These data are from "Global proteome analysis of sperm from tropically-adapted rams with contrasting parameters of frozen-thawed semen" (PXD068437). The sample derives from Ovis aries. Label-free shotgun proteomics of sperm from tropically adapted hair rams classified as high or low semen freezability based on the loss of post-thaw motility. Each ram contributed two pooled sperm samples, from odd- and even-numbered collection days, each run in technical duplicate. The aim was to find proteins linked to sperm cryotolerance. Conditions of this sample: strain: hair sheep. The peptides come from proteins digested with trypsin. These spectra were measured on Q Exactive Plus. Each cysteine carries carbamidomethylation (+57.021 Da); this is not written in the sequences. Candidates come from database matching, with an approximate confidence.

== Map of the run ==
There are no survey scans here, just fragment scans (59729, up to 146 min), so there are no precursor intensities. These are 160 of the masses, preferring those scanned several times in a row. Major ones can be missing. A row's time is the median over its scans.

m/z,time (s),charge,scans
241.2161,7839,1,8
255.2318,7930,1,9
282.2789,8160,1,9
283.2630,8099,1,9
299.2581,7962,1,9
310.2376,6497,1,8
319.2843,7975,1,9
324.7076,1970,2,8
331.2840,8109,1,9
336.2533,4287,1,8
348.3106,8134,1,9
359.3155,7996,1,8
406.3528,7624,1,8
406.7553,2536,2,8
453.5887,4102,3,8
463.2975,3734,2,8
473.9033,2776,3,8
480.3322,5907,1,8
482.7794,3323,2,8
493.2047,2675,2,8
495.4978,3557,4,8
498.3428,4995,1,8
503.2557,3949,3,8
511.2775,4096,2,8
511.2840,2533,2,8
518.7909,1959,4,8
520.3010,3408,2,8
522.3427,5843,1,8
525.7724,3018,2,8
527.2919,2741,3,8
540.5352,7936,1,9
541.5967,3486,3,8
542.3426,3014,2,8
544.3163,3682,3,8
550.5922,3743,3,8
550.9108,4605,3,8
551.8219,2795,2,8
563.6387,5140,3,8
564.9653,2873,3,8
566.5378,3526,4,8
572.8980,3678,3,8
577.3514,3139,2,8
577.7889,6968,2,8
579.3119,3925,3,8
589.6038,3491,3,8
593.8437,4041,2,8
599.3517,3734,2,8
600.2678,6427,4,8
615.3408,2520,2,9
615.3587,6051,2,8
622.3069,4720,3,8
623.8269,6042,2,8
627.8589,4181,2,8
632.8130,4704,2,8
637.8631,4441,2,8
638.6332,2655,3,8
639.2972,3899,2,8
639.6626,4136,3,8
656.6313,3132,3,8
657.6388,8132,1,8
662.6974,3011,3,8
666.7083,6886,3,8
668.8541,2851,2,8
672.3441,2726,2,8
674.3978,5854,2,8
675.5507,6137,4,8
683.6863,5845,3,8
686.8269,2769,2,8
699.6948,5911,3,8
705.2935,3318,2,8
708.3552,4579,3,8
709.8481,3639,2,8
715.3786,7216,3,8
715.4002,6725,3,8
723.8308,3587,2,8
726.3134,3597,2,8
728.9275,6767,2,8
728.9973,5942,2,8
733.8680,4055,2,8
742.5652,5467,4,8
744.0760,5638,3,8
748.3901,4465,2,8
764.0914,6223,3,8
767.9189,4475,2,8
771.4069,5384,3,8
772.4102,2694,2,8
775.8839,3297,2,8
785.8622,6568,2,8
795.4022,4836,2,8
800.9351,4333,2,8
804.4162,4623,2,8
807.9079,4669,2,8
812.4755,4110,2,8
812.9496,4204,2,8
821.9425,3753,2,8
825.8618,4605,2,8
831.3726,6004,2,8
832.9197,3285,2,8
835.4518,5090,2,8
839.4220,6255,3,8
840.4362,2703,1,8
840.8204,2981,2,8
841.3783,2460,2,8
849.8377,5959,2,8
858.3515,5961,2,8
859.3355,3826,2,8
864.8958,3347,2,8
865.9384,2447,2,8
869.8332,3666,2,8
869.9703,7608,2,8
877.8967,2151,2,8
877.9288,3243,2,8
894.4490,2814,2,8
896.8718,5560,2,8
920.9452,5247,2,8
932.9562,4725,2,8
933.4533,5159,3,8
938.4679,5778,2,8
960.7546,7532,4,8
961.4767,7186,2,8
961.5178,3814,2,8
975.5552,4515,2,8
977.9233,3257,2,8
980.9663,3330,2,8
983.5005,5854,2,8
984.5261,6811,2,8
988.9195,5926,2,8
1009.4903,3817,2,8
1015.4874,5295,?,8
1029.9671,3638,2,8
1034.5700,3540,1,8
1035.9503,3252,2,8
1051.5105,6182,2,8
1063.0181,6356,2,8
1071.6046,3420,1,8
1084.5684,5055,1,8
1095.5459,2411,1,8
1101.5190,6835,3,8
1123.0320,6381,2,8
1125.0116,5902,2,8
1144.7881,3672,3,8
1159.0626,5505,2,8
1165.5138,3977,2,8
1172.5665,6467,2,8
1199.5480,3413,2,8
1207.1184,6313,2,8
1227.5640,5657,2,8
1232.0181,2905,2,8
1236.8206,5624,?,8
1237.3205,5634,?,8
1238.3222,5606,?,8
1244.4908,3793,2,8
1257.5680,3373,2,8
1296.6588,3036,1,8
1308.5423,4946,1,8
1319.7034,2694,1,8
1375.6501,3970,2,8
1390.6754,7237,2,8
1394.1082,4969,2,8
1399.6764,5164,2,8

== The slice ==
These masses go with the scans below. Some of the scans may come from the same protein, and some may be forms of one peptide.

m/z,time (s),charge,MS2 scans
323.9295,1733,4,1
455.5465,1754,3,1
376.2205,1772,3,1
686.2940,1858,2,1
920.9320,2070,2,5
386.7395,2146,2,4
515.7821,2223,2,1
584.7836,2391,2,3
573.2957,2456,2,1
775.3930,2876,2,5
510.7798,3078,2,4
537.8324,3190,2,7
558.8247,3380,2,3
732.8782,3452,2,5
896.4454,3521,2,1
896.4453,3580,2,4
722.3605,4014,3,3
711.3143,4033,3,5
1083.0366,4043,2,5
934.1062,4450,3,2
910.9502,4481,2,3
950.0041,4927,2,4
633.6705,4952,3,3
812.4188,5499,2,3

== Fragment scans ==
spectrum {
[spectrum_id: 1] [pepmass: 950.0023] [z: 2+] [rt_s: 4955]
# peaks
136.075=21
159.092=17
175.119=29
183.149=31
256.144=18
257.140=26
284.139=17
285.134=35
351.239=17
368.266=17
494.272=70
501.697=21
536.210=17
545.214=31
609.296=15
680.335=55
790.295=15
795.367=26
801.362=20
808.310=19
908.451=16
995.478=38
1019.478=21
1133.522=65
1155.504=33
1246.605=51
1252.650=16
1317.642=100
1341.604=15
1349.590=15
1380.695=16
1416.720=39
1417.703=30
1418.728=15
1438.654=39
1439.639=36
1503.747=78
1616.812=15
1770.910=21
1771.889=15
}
Sequence: KGPISVAINAFGMQFYR
Confidence: high
Source protein: Cathepsin F (JEQ12_011287, A0A6P3EQP1)
Peaks accounted for:
y11: 1317.642
y13: 1503.747
y9: 1133.522
y10: 1246.605
y12: 1416.720
y1: 175.119
imm(Y): 136.075
y8: 1019.478
y16: 1770.910
y6: 801.362
y14: 1616.812

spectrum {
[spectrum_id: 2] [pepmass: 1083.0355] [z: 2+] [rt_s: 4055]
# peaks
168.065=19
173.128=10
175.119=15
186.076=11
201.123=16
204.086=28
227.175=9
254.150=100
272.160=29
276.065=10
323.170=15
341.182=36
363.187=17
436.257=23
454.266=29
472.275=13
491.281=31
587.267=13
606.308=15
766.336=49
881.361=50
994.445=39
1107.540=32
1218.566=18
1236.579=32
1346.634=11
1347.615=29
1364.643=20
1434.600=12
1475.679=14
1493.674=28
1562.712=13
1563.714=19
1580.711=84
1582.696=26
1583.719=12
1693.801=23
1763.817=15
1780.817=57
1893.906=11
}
Sequence: GTLLSLSEQELLDCDKTDK
Confidence: high
Source protein: Cathepsin F (JEQ12_011287, A0A6P3EQP1)
Peaks accounted for:
b3-H2O: 254.150
y13: 1580.711
y15: 1780.817
y7: 881.361
y6: 766.336
y8: 994.445
y9: 1107.540
y10: 1236.579
y4: 491.281
b3: 272.160
b5-H2O: 454.266
y11-NH3: 1347.615
y12: 1493.674
y14: 1693.801
y11: 1364.643
y13-H2O 13C: 1563.714
y10-H2O: 1218.566
y3: 363.187
internal LS: 201.123
y15-NH3: 1763.817
y5: 606.308
y12-H2O: 1475.679
b5: 472.275
y13-H2O: 1562.712
y11-H2O: 1346.634
y16: 1893.906
internal DC: 276.065
internal LS-CO: 173.128
internal LL: 227.175

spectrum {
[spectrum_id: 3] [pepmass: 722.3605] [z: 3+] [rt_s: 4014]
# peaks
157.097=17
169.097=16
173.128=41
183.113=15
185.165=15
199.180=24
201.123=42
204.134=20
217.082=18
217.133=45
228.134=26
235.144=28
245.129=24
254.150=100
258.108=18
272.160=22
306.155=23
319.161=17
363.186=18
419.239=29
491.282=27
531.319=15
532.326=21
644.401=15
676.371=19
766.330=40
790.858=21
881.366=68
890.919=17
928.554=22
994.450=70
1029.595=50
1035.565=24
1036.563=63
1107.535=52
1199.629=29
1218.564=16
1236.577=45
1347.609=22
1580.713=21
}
Same neutral mass as scan 2, at another charge. Recurring here: scan 2's b3, y3, y4, y7, y8, y9, y10 and y13.
Sequence: GTLLSLSEQELLDCDKTDK
Confidence: high
Source protein: Cathepsin F (JEQ12_011287, A0A6P3EQP1)
Peaks accounted for:
b3-H2O: 254.150
y8: 994.450
y7: 881.366
y9: 1107.535
y10: 1236.577
internal LS: 201.123
internal LS-CO: 173.128
y4: 491.282
b3: 272.160
y11-NH3: 1347.609
y13: 1580.713
y13 2+: 790.858
internal EQ: 258.108
internal SE: 217.082
y3: 363.186
y15 2+: 890.919
y10-H2O: 1218.564
internal LS-H2O: 183.113

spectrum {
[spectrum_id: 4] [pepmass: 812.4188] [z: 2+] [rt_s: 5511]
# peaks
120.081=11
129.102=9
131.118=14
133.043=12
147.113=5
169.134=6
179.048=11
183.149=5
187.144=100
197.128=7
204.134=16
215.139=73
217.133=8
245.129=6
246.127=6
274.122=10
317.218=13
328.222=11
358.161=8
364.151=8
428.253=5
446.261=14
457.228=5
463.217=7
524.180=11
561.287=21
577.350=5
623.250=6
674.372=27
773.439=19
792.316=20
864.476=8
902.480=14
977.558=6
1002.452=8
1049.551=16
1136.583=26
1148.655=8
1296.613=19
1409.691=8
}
Sequence: TLLCSFEVLDELGK
Confidence: high
Source protein: Cathepsin F (JEQ12_011287, A0A6P3EQP1)
Peaks accounted for:
a2: 187.144
b2: 215.139
y6: 674.372
y10: 1136.583
y5: 561.287
y11: 1296.613
y7: 773.439
y2: 204.134
y9: 1049.551
y8: 902.480
y4: 446.261
y3: 317.218
imm(C(cam)): 133.043
internal CSFE: 524.180
imm(F): 120.081
b3: 328.222
internal LC: 274.122
y1-H2O: 129.102
y12: 1409.691
internal SFE: 364.151
internal LDE: 358.161
internal SFEV: 463.217
b2-H2O: 197.128
internal LC-CO: 246.127
internal EVLD: 457.228
y4-H2O: 428.253
y1: 147.113

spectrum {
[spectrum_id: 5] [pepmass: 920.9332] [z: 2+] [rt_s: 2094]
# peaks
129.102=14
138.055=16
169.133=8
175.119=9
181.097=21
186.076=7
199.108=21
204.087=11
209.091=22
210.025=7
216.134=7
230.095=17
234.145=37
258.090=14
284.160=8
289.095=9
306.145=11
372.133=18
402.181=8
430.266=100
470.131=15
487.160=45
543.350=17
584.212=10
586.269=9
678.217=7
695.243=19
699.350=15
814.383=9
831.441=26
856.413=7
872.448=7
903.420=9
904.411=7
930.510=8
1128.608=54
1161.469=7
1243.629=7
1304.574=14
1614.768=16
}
Sequence: EPPCNDPTVCQLPVSK
Confidence: high
Source protein: Cathepsin F (JEQ12_011287, A0A6P3EQP1)
Peaks accounted for:
y4: 430.266
y10: 1128.608
internal PCND: 487.160
y2: 234.145
y7: 831.441
b2-H2O: 209.091
a2: 199.108
b6-H2O: 695.243
internal PCN: 372.133
y5: 543.350
internal PC-CO: 230.095
y14: 1614.768
internal PTVCQL: 699.350
internal PC: 258.090
y1-H2O: 129.102
b3-H2O: 306.145
internal PPCND: 584.212
internal CQ: 289.095
internal PTVCQ: 586.269
y8: 930.510
internal CQL: 402.181
internal PVS: 284.160
y15 2+: 856.413
y2-H2O: 216.134
y11: 1243.629

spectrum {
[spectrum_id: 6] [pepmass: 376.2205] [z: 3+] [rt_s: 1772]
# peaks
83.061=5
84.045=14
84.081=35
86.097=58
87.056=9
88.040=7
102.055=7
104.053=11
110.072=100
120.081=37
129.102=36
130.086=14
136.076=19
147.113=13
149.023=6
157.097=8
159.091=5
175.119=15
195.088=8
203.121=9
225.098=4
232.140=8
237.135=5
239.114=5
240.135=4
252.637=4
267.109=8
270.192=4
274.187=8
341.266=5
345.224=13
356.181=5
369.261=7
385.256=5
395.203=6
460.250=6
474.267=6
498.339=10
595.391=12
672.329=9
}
Sequence: HGISHPLRPL
Confidence: medium
Source protein: Cathepsin F (JEQ12_011287, A0A6P3EQP1), if the peptide is right
Peaks accounted for:
imm(H): 110.072
imm(L/I): 86.097
y5: 595.391
y4: 498.339
b2: 195.088
b4: 395.203
y3: 385.256

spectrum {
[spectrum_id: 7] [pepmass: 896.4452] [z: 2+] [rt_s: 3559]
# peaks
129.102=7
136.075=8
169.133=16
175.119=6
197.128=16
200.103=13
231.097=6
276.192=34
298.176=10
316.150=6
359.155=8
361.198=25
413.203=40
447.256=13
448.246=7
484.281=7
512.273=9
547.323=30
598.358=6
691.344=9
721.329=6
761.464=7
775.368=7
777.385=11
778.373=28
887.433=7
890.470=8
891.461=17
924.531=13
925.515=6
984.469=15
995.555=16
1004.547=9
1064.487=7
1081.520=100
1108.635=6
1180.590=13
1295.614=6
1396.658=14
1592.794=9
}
Sequence: AQPVTDVPPPQWDWR
Confidence: high
Source protein: Cathepsin F (JEQ12_011287, A0A6P3EQP1)
Peaks accounted for:
y8: 1081.520
internal PVTD: 413.203
y2: 361.198
y7: 984.469
y11: 1396.658
y9: 1180.590
b2: 200.103
internal PVT: 298.176
internal PVTDV: 512.273
y13: 1592.794
y8-NH3: 1064.487
y1: 175.119
internal PPPQWD: 721.329
internal VTD: 316.150
y10: 1295.614

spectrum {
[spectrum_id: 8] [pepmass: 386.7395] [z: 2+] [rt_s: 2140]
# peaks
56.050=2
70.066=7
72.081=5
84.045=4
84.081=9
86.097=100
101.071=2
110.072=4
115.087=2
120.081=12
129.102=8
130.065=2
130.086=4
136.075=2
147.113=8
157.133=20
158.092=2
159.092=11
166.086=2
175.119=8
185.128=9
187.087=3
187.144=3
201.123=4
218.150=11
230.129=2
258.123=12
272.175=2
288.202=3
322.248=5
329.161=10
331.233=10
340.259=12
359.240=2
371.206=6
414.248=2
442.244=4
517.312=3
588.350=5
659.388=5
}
Sequence: LAAWLAK
Confidence: high
Source protein: Cathepsin F (JEQ12_011287, A0A6P3EQP1)
Peaks accounted for:
imm(L/I): 86.097
a2: 157.133
internal AW: 258.123
y2: 218.150
imm(W): 159.092
y3: 331.233
internal AAW: 329.161
b2: 185.128
imm(K-NH3): 84.081
y1-H2O: 129.102
y1: 147.113
internal AWL: 371.206
y5: 588.350
y6: 659.388
b4: 442.244
y2-NH3: 201.123
y1-NH3: 130.086
y4: 517.312
internal AW-CO: 230.129
a4: 414.248

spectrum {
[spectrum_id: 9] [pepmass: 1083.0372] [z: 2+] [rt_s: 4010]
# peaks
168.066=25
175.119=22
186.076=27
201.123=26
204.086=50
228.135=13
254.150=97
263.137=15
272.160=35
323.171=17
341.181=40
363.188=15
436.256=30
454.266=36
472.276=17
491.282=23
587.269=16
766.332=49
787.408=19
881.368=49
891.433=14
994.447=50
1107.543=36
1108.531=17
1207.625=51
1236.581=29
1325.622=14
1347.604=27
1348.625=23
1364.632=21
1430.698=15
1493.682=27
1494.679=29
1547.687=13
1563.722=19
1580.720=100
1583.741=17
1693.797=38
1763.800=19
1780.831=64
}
Same neutral mass as scan 3, in a different charge state and at about the same time. Shared peaks include that scan's b3, y3, y4, y7, y8, y9, y10 and y13.
Sequence: GTLLSLSEQELLDCDKTDK
Confidence: high
Source protein: Cathepsin F (JEQ12_011287, A0A6P3EQP1)
Peaks accounted for:
y13: 1580.720
b3-H2O: 254.150
y15: 1780.831
y8: 994.447
y6: 766.332
y7: 881.368
y14: 1693.797
b5-H2O: 454.266
y9: 1107.543
b3: 272.160
y10: 1236.581
y12 13C: 1494.679
y12: 1493.682
y11-NH3: 1347.604
internal LS: 201.123
y4: 491.282
y11: 1364.632
y15-NH3: 1763.800
b5: 472.276
y3: 363.188

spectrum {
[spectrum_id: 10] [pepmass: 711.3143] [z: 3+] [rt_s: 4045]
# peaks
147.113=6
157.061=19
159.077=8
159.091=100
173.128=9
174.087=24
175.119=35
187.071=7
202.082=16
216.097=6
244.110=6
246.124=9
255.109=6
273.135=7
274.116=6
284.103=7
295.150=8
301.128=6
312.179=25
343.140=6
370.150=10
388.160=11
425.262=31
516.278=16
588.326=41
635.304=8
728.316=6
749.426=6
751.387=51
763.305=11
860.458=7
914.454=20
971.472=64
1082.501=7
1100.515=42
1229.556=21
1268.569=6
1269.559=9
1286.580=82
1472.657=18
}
Sequence: NSWGTNWGEEGYYYLHR
Confidence: high
Source protein: Cathepsin F (JEQ12_011287, A0A6P3EQP1)
Peaks accounted for:
imm(W): 159.091
y10: 1286.580
y7: 971.472
y5: 751.387
y8: 1100.515
y4: 588.326
y1: 175.119
y3: 425.262
y2: 312.179
a2: 174.087
y9: 1229.556
y6: 914.454
y11: 1472.657
b2: 202.082
b3: 388.160
b3-H2O: 370.150
y10-NH3: 1269.559
internal SW-CO: 246.124
y2-NH3: 295.150
internal GT: 159.077
internal GE: 187.071
internal NW-CO: 273.135
y8-H2O: 1082.501
y10-H2O: 1268.569
y11-NH3 2+: 728.316
internal NW: 301.128
internal SW: 274.116
internal TN: 216.097
internal WG: 244.110

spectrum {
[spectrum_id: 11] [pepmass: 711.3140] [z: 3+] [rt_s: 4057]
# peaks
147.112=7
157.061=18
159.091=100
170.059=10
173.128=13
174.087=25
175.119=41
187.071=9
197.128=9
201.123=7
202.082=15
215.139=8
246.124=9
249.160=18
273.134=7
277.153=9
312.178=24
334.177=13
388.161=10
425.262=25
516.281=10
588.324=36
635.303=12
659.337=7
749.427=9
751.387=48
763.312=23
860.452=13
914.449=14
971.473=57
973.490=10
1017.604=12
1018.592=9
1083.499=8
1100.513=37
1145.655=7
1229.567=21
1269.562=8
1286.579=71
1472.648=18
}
The same precursor as scan 10 and at about the same time. The peaks in common include scan 10's y4, y5, y6, y7, y8, y9, y10 and y11.
Sequence: NSWGTNWGEEGYYYLHR
Confidence: high
Source protein: Cathepsin F (JEQ12_011287, A0A6P3EQP1)
Peaks accounted for:
imm(W): 159.091
y10: 1286.579
y7: 971.473
y5: 751.387
y1: 175.119
y8: 1100.513
y4: 588.324
y3: 425.262
a2: 174.087
y2: 312.178
y9: 1229.567
internal YL-CO: 249.160
y11: 1472.648
b2: 202.082
y6: 914.449
b3: 388.161
internal YL: 277.153
internal GE: 187.071
y10-NH3: 1269.562

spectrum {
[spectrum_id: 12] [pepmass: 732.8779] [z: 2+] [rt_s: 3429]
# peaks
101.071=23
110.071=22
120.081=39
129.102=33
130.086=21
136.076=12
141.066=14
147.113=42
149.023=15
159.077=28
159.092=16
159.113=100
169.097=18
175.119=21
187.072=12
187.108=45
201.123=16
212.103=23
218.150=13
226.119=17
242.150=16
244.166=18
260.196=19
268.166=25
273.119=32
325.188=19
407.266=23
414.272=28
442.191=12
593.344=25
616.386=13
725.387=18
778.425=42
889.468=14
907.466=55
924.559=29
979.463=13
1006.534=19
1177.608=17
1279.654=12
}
Sequence: SVTGNVEGQWFLK
Confidence: high
Source protein: Cathepsin F (JEQ12_011287, A0A6P3EQP1)
Peaks accounted for:
a2: 159.113
y7: 907.466
b2: 187.108
y1: 147.113
y6: 778.425
imm(F): 120.081
y1-H2O: 129.102
internal TGN: 273.119
internal TG: 159.077
y4: 593.344
imm(Q): 101.071
y3: 407.266
y1-NH3: 130.086
y8: 1006.534
y2: 260.196
b2-H2O: 169.097
y10: 1177.608
imm(W): 159.092
internal VT: 201.123
internal TG-H2O: 141.066
b5-NH3: 442.191
internal EG: 187.072

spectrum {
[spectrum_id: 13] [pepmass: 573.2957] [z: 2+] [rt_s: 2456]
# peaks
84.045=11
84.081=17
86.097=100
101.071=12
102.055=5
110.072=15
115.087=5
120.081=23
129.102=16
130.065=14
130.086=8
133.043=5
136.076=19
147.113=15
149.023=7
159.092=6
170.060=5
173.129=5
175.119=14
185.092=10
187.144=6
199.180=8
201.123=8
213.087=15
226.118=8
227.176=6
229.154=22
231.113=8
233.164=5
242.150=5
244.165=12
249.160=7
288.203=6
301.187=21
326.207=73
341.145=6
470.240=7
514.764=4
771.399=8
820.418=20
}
Sequence: DPLPQDFSVK
Confidence: fairly high
Source protein: Cathepsin F (JEQ12_011287, A0A6P3EQP1)
Peaks accounted for:
imm(L/I): 86.097
imm(F): 120.081
y2-NH3: 229.154
y7: 820.418
imm(K-NH3): 84.081
y1-H2O: 129.102
b2: 213.087
y1: 147.113
imm(Q): 101.071
imm(Q-NH3): 84.045
a2: 185.092
y1-NH3: 130.086
internal PQD: 341.145

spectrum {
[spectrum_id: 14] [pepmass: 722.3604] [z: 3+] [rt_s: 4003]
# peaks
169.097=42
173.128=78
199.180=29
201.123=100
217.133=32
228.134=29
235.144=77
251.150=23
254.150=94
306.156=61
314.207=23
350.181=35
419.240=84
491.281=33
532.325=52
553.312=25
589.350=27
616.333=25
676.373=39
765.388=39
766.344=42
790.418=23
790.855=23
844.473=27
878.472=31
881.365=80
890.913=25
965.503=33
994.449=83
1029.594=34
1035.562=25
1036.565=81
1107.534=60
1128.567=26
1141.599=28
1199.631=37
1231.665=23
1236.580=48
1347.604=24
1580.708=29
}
The same precursor as scan 3 and at about the same time. The peaks in common include scan 3's y4, y7, y8, y9, y10, y13, y13 2+ and y15 2+.
Sequence: GTLLSLSEQELLDCDKTDK
Confidence: fairly high
Source protein: Cathepsin F (JEQ12_011287, A0A6P3EQP1)
Peaks accounted for:
b3-H2O: 254.150
y8: 994.449
y7: 881.365
y9: 1107.534
y10: 1236.580
y6: 766.344
y4: 491.281
y13: 1580.708
y15 2+: 890.913
y11-NH3: 1347.604
internal LLS: 314.207
y13 2+: 790.855

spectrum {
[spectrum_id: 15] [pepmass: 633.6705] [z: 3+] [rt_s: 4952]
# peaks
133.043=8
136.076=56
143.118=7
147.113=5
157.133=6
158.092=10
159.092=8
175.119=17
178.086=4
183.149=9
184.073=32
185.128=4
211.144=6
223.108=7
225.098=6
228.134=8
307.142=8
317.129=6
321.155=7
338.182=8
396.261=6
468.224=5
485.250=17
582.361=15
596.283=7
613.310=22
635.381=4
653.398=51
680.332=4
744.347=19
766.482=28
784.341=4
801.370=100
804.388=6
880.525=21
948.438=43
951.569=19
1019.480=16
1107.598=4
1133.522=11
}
Same neutral mass as scan 1, at another charge and at about the same time. The peaks in common include scan 1's y1, y6, y8 and y9.
Sequence: KGPISVAINAFGMQFYR
Confidence: high
Source protein: Cathepsin F (JEQ12_011287, A0A6P3EQP1)
Peaks accounted for:
y6: 801.370
imm(Y): 136.076
b7: 653.398
y7: 948.438
b8: 766.482
y4: 613.310
b9: 880.525
y5: 744.347
b10: 951.569
y1: 175.119
y3: 485.250
y8: 1019.480
b6: 582.361
y9: 1133.522
y1-NH3: 158.092
internal PI-CO: 183.149
y2: 338.182
internal IN: 228.134
y4-NH3: 596.283
y2-NH3: 321.155
internal PI: 211.144
b4: 396.261
internal GMQ: 317.129
internal AI-CO: 157.133
y3-NH3: 468.224
y6-NH3: 784.341
internal AI: 185.128

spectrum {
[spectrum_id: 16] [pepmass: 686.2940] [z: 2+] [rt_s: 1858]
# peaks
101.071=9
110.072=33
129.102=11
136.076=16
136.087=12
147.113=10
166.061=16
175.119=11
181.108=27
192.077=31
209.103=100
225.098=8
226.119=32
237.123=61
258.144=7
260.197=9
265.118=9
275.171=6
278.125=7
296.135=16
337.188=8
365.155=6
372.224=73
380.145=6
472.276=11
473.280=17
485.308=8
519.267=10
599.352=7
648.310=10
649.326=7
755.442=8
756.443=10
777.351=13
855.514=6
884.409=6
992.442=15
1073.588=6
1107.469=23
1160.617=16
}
Sequence: TYDSQEEASWR
Confidence: high
Source protein: Cathepsin F (JEQ12_011287, A0A6P3EQP1)
Peaks accounted for:
a2: 237.123
y9: 1107.469
imm(Y): 136.076
y8: 992.442
y6: 777.351
y1: 175.119
y5: 648.310
y4: 519.267
b2: 265.118
imm(Q): 101.071
b3: 380.145

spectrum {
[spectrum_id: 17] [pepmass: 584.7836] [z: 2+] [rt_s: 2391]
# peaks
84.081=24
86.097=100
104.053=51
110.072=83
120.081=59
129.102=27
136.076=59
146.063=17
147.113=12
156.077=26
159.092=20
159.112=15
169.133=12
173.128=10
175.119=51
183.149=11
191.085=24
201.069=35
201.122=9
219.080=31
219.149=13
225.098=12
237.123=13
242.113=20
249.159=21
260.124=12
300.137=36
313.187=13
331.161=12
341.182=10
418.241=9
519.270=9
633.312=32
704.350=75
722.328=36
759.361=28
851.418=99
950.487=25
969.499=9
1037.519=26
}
Sequence: MSVFANNMVR
Confidence: high
Source protein: Cathepsin F (JEQ12_011287, A0A6P3EQP1)
Peaks accounted for:
y7: 851.418
y6: 704.350
imm(F): 120.081
imm(M): 104.053
y1: 175.119
b3-H2O: 300.137
b2-H2O: 201.069
y5: 633.312
b2: 219.080
y9: 1037.519
y8: 950.487
a2: 191.085
y4: 519.270

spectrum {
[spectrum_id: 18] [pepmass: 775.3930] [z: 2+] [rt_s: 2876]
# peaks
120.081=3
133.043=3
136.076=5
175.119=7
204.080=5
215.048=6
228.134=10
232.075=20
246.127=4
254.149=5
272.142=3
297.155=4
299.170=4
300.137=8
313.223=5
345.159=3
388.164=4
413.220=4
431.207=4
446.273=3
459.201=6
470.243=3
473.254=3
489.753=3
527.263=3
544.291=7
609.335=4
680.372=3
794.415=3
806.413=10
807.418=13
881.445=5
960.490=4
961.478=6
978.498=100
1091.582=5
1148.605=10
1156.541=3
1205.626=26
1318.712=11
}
Sequence: ACLGGLPSNAYSAIR
Confidence: high
Source protein: Cathepsin F (JEQ12_011287, A0A6P3EQP1)
Peaks accounted for:
y9: 978.498
y12: 1205.626
b2: 232.075
y13: 1318.712
y11: 1148.605
internal LGG: 228.134
y1: 175.119
b5: 459.201
y9-NH3: 961.478
y10: 1091.582
imm(Y): 136.076
y8: 881.445
a2: 204.080
y5: 609.335
a5: 431.207
y9-H2O: 960.490
internal CLGG: 388.164
y7: 794.415
b3: 345.159
y4: 446.273
imm(C(cam)): 133.043
y6: 680.372
y9 2+: 489.753

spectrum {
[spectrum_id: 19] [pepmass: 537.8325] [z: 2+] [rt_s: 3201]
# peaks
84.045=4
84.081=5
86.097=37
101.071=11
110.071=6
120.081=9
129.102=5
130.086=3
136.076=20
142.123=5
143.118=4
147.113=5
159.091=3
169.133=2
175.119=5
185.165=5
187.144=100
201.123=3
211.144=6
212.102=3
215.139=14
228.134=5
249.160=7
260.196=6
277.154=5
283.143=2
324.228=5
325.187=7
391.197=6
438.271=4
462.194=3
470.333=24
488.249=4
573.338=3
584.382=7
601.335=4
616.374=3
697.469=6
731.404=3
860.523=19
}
Sequence: TIYLNPLLK
Confidence: high
Source protein: Cathepsin F (JEQ12_011287, A0A6P3EQP1)
Peaks accounted for:
a2: 187.144
imm(L/I): 86.097
y4: 470.333
imm(Y): 136.076
y7: 860.523
b2: 215.139
internal IY-CO: 249.160
internal LNP: 325.187
y5: 584.382
y2: 260.196
internal YLN: 391.197
internal PL: 211.144
y1: 147.113
internal LN: 228.134
internal IY: 277.154
internal PLL: 324.228
y1-H2O: 129.102
imm(K-NH3): 84.081
internal LNPL: 438.271
internal YLNP: 488.249
internal NP: 212.102
y1-NH3: 130.086

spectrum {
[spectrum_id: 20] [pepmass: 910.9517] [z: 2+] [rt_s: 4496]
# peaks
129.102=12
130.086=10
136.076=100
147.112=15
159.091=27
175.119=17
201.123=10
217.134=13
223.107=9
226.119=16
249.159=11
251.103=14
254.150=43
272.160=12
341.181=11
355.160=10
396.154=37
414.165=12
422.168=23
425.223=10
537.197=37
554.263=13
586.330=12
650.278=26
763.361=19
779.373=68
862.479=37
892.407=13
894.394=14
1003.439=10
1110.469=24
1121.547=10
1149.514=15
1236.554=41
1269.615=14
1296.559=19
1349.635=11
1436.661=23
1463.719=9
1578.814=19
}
Compared with scan 2, this peptide measures about 344.17 Da lighter. Shared peaks include scan 2's b3. Moved by the same mass: scan 2's y4 to 147.112 (y1 here), y6 to 422.168 (y3 here), y7 to 537.197 (y4 here), y8 to 650.278 (y5 here), y9 to 763.361 (y6 here).
Sequence: GTLLSLSEQELLDCDK
Confidence: high
Source protein: Cathepsin F (JEQ12_011287, A0A6P3EQP1)
Peaks accounted for:
b3-H2O: 254.150
y10: 1236.554
y4: 537.197
y5: 650.278
y12: 1436.661
y3: 422.168
y6: 763.361
y9: 1149.514
y1: 147.112
y7: 892.407
y1-H2O: 129.102
b3: 272.160
y11: 1349.635
y1-NH3: 130.086
y8-NH3: 1003.439
Probable second peptide in the scan: YSYLWTDDPQEFMK (2+, m/z 911.90): b2 251.103, b3 414.165, y3 425.223, y4 554.263, y6 779.373, y10 1296.559

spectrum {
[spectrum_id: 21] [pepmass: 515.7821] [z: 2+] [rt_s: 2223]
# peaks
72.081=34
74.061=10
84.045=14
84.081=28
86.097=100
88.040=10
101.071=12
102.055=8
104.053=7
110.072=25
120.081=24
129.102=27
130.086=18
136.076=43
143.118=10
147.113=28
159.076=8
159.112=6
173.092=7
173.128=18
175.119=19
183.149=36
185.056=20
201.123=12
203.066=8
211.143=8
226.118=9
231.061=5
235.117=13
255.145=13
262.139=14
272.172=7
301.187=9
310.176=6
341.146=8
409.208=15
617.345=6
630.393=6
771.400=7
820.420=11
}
Sequence: no peptide assigned

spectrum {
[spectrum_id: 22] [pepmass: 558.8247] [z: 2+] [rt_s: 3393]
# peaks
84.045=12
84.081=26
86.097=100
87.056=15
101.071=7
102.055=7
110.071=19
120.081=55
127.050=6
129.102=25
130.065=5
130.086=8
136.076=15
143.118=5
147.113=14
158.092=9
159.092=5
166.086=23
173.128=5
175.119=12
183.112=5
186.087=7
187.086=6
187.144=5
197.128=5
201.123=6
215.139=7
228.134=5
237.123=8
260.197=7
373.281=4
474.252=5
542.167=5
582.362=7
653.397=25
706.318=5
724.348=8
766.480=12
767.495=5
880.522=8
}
Compared with scan 15, this peptide measures about 782.35 Da lighter. Recurring here: scan 15's b6, b7, b8 and b9. Shifted by that mass: scan 15's y7 to 166.086 (y1 here), y8 to 237.123 (y2 here).
Sequence: KGPISVAINAF
Confidence: high
Source protein: Cathepsin F (JEQ12_011287, A0A6P3EQP1)
Peaks accounted for:
imm(L/I): 86.097
imm(F): 120.081
imm(K-NH3): 84.081
b7: 653.397
y1: 166.086
imm(N): 87.056
b8: 766.480
internal NA-CO: 158.092
y2: 237.123
b9: 880.522
b6: 582.362
internal NA: 186.087
internal IS: 201.123
internal IS-CO: 173.128
internal IN: 228.134
internal IS-H2O: 183.112

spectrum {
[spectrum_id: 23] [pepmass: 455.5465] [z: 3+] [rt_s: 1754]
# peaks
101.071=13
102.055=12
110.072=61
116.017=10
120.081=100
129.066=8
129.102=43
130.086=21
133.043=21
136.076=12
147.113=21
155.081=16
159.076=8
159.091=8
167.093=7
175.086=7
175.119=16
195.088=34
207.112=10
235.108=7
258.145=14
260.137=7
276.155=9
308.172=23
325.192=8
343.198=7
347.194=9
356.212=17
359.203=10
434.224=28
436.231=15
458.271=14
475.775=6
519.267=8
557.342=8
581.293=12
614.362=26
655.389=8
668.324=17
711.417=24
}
Sequence: GHLQTCSFSAEK
Confidence: high
Source protein: Cathepsin F (JEQ12_011287, A0A6P3EQP1)
Peaks accounted for:
imm(F): 120.081
imm(H): 110.072
y1-H2O: 129.102
b2: 195.088
y4: 434.224
b3: 308.172
y1-NH3: 130.086
y1: 147.113
imm(C(cam)): 133.043
y6: 668.324
b4: 436.231
y2-H2O: 258.145
imm(Q): 101.071
imm(E): 102.055
y5: 581.293
internal SF-CO: 207.112
y2: 276.155
y3: 347.194
b5-H2O: 519.267
internal SA: 159.076
internal SF: 235.108
internal LQT: 343.198
a2: 167.093
b5-H2O 2+: 260.137

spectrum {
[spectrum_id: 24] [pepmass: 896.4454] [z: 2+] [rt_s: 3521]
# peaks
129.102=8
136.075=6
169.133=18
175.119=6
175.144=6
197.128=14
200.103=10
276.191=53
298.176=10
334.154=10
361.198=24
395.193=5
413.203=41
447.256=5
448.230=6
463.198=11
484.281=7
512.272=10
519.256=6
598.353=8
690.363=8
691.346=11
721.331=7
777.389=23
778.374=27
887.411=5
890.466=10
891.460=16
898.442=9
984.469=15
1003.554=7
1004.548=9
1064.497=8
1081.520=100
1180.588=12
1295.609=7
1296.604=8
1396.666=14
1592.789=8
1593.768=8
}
The same precursor as scan 7. The peaks in common include that scan's y1, y2, y7, y8, y9, y10, y11 and y13.
Sequence: AQPVTDVPPPQWDWR
Confidence: high
Source protein: Cathepsin F (JEQ12_011287, A0A6P3EQP1)
Peaks accounted for:
y8: 1081.520
internal PVTD: 413.203
y2: 361.198
y7: 984.469
y11: 1396.666
y9: 1180.588
b2: 200.103
internal PVT: 298.176
internal PVTDV: 512.272
y13: 1592.789
y10 13C: 1296.604
y8-NH3: 1064.497
y10: 1295.609
internal PPPQWD: 721.331
y1: 175.119
y6: 887.411

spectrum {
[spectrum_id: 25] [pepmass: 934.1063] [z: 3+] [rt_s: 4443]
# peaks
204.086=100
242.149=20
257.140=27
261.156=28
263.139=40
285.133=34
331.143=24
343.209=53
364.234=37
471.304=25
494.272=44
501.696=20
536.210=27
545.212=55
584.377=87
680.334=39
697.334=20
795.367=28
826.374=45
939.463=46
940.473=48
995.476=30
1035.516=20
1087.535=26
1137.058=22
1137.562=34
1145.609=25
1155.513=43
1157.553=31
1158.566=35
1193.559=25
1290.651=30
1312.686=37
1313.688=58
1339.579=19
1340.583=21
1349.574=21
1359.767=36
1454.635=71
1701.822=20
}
Sequence: not identified

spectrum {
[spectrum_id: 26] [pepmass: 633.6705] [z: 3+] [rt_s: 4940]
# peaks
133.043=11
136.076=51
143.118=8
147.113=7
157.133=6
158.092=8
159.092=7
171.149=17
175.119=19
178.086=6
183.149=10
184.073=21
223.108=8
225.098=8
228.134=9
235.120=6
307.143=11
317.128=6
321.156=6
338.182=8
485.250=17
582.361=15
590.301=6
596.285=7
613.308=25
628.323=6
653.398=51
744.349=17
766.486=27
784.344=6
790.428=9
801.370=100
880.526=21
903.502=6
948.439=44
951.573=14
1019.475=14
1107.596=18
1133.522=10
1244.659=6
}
Same precursor as scan 15 and at about the same time. The peaks in common include that scan's y2, y3, y4, y5, y6, y7, y8 and y9.
Sequence: KGPISVAINAFGMQFYR
Confidence: high
Source protein: Cathepsin F (JEQ12_011287, A0A6P3EQP1)
Peaks accounted for:
y6: 801.370
b7: 653.398
imm(Y): 136.076
y7: 948.439
b8: 766.486
y4: 613.308
b9: 880.526
y1: 175.119
y3: 485.250
y5: 744.349
b6: 582.361
y8: 1019.475
y9: 1133.522
internal IN: 228.134
y2: 338.182
y1-NH3: 158.092
y4-NH3: 596.285
internal GMQ: 317.128
y2-NH3: 321.156
y6-NH3: 784.344
Probable second peptide in the scan: VVEDLPHGFLSLAALCR (3+, m/z 633.01): y7 790.428, y8 903.502, y10 1107.596, y11 1244.659

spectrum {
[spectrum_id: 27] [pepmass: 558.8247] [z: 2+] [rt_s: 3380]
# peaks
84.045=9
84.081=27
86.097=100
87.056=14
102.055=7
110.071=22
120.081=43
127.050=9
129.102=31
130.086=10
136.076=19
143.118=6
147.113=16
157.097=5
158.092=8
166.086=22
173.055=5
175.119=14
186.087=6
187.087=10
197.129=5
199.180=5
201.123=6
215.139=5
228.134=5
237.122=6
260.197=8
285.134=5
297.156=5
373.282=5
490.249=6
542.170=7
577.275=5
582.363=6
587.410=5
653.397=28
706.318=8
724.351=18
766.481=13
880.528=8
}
The same precursor as scan 22 and at about the same time. The peaks in common include that scan's b6, b7, b8, b9, y1 and y2.
Sequence: KGPISVAINAF
Confidence: high
Source protein: Cathepsin F (JEQ12_011287, A0A6P3EQP1)
Peaks accounted for:
imm(L/I): 86.097
imm(F): 120.081
b7: 653.397
imm(K-NH3): 84.081
y1: 166.086
imm(N): 87.056
b8: 766.481
internal NA-CO: 158.092
b9: 880.528
b6: 582.363
y2: 237.122
internal NA: 186.087
internal IS: 201.123
internal IN: 228.134

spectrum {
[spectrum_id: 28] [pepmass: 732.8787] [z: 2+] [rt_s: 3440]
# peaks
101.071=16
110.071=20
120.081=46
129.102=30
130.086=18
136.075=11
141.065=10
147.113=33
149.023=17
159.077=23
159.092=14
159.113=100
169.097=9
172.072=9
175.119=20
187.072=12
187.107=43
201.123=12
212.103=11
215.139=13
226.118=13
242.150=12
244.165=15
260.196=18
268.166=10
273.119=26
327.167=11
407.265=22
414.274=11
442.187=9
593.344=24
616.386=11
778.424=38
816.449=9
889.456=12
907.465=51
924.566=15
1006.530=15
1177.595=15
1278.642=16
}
The same precursor as scan 12 and at about the same time. Shared peaks include that scan's y1, y2, y3, y4, y6, y7, y8 and y10.
Sequence: SVTGNVEGQWFLK
Confidence: high
Source protein: Cathepsin F (JEQ12_011287, A0A6P3EQP1)
Peaks accounted for:
a2: 159.113
y7: 907.465
imm(F): 120.081
b2: 187.107
y6: 778.424
y1: 147.113
y1-H2O: 129.102
internal TGN: 273.119
y4: 593.344
internal TG: 159.077
y3: 407.265
y2: 260.196
y1-NH3: 130.086
imm(Q): 101.071
y11: 1278.642
y10: 1177.595
y8: 1006.530
imm(W): 159.092
internal VT: 201.123
internal EG: 187.072
y7-H2O: 889.456
b4-H2O: 327.167
internal TG-H2O: 141.065
b2-H2O: 169.097
internal GN: 172.072

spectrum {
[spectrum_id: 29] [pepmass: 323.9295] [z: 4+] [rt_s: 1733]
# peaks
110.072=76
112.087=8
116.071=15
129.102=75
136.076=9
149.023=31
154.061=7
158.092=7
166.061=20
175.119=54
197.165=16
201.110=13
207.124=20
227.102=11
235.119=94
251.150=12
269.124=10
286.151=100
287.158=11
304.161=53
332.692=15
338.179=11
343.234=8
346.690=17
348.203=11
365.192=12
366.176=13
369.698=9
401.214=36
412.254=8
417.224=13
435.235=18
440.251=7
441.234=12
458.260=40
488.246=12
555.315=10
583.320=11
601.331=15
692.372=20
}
Sequence: HPSTLPVISDAR
Confidence: low
Source protein: WASP family member 1 (WASF1, A0AC11B5A7), if the peptide is right
Peaks accounted for:
b2: 235.119
imm(H): 110.072
y1: 175.119
a2: 207.124
imm(R-NH3): 112.087
y1-NH3: 158.092

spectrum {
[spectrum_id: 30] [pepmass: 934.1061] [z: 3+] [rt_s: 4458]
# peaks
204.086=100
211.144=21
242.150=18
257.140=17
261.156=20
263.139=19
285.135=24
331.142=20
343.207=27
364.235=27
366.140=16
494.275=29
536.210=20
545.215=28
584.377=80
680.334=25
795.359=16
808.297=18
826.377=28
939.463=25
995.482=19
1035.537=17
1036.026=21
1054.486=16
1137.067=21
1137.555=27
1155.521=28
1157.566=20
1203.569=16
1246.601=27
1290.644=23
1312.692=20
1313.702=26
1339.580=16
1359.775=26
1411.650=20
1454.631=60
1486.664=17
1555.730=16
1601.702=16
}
Sequence: unknown

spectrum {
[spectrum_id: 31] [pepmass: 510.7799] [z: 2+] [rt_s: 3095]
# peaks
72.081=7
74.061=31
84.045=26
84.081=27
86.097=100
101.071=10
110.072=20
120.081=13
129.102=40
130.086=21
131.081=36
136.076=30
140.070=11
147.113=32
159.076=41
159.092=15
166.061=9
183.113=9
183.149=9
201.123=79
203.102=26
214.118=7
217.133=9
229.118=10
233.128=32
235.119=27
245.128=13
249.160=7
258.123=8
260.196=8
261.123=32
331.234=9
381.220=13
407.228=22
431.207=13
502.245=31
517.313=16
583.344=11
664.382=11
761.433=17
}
Sequence: SATPFWAIK
Confidence: high
Source protein: Cathepsin F (JEQ12_011287, A0A6P3EQP1)
Peaks accounted for:
imm(L/I): 86.097
b2: 159.076
y1-H2O: 129.102
a2: 131.081
y1: 147.113
internal PFWA: 502.245
imm(T): 74.061
imm(K-NH3): 84.081
y1-NH3: 130.086
y6: 761.433
y4: 517.313
imm(W): 159.092
y6 2+: 381.220
internal PFW: 431.207
imm(F): 120.081
y5: 664.382
y3: 331.234
y2: 260.196

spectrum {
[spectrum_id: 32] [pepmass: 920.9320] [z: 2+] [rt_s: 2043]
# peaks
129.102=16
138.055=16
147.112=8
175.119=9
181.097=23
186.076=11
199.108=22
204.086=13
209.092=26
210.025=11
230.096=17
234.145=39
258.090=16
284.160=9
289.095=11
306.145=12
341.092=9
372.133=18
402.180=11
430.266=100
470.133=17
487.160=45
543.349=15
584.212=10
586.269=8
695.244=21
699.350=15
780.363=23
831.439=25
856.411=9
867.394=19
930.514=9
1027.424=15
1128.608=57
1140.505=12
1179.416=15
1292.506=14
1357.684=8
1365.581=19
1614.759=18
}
Same precursor as scan 5. Recurring here: that scan's y2, y4, y5, y7, y8, y10, y14 and y15 2+.
Sequence: EPPCNDPTVCQLPVSK
Confidence: high
Source protein: Cathepsin F (JEQ12_011287, A0A6P3EQP1)
Peaks accounted for:
y4: 430.266
y10: 1128.608
internal PCND: 487.160
y2: 234.145
b2-H2O: 209.092
y7: 831.439
a2: 199.108
b6-H2O: 695.244
internal PCN: 372.133
y14: 1614.759
internal PC-CO: 230.096
y1-H2O: 129.102
internal PC: 258.090
internal PTVCQL: 699.350
y5: 543.349
b3-H2O: 306.145
internal CQL: 402.180
internal CQ: 289.095
internal PPCND: 584.212
y8: 930.514
internal PVS: 284.160
y15 2+: 856.411
y12: 1357.684
internal PTVCQ: 586.269
y1: 147.112

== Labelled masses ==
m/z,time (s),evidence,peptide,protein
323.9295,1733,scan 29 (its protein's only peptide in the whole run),HPSTLPVISDAR (only a guess),"WASF1, if the peptide is right (rests on one peptide)"
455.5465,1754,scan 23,GHLQTCSFSAEK,Cathepsin F (A0A6P3EQP1)
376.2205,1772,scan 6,HGISHPLRPL (uncertain),"Cathepsin F (A0A6P3EQP1), if the peptide is right"
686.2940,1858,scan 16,TYDSQEEASWR,Cathepsin F (A0A6P3EQP1)
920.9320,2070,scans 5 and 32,EPPCNDPTVCQLPVSK,Cathepsin F (A0A6P3EQP1)
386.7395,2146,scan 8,LAAWLAK,Cathepsin F (A0A6P3EQP1)
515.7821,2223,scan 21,unknown,-
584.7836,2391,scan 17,MSVFANNMVR,Cathepsin F (A0A6P3EQP1)
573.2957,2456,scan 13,DPLPQDFSVK,Cathepsin F (A0A6P3EQP1)
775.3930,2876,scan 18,ACLGGLPSNAYSAIR,Cathepsin F (A0A6P3EQP1)
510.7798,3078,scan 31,SATPFWAIK,Cathepsin F (A0A6P3EQP1)
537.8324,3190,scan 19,TIYLNPLLK,Cathepsin F (A0A6P3EQP1)
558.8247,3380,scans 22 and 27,KGPISVAINAF,Cathepsin F (A0A6P3EQP1)
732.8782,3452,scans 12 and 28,SVTGNVEGQWFLK,Cathepsin F (A0A6P3EQP1)
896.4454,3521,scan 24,AQPVTDVPPPQWDWR,Cathepsin F (A0A6P3EQP1)
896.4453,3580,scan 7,AQPVTDVPPPQWDWR,Cathepsin F (A0A6P3EQP1)
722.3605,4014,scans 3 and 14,GTLLSLSEQELLDCDKTDK,Cathepsin F (A0A6P3EQP1)
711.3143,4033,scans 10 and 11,NSWGTNWGEEGYYYLHR,Cathepsin F (A0A6P3EQP1)
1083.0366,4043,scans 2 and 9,GTLLSLSEQELLDCDKTDK,Cathepsin F (A0A6P3EQP1)
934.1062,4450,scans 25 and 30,unknown,-
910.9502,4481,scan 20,GTLLSLSEQELLDCDK,Cathepsin F (A0A6P3EQP1)
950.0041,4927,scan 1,KGPISVAINAFGMQFYR,Cathepsin F (A0A6P3EQP1)
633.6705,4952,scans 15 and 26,KGPISVAINAFGMQFYR,Cathepsin F (A0A6P3EQP1)
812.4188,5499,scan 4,TLLCSFEVLDELGK,Cathepsin F (A0A6P3EQP1)

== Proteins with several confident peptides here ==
- Scans 1, 2, 3, 4, 5, 7, 8, 9, 10, 11, 12, 13, 14, 15, 16, 17, 18, 19, 20, 22, 23, 24, 26, 27, 28, 31 and 32: 17 peptides of Cathepsin F (JEQ12_011287, A0A6P3EQP1). These scans cover residues 86-101, 103-116, 149-158, 173-193, 222-230, 240-254, 275-287, 289-322, 337-348, 366-389 and 418-443 of its 460 residues. Scan 6 may belong here too.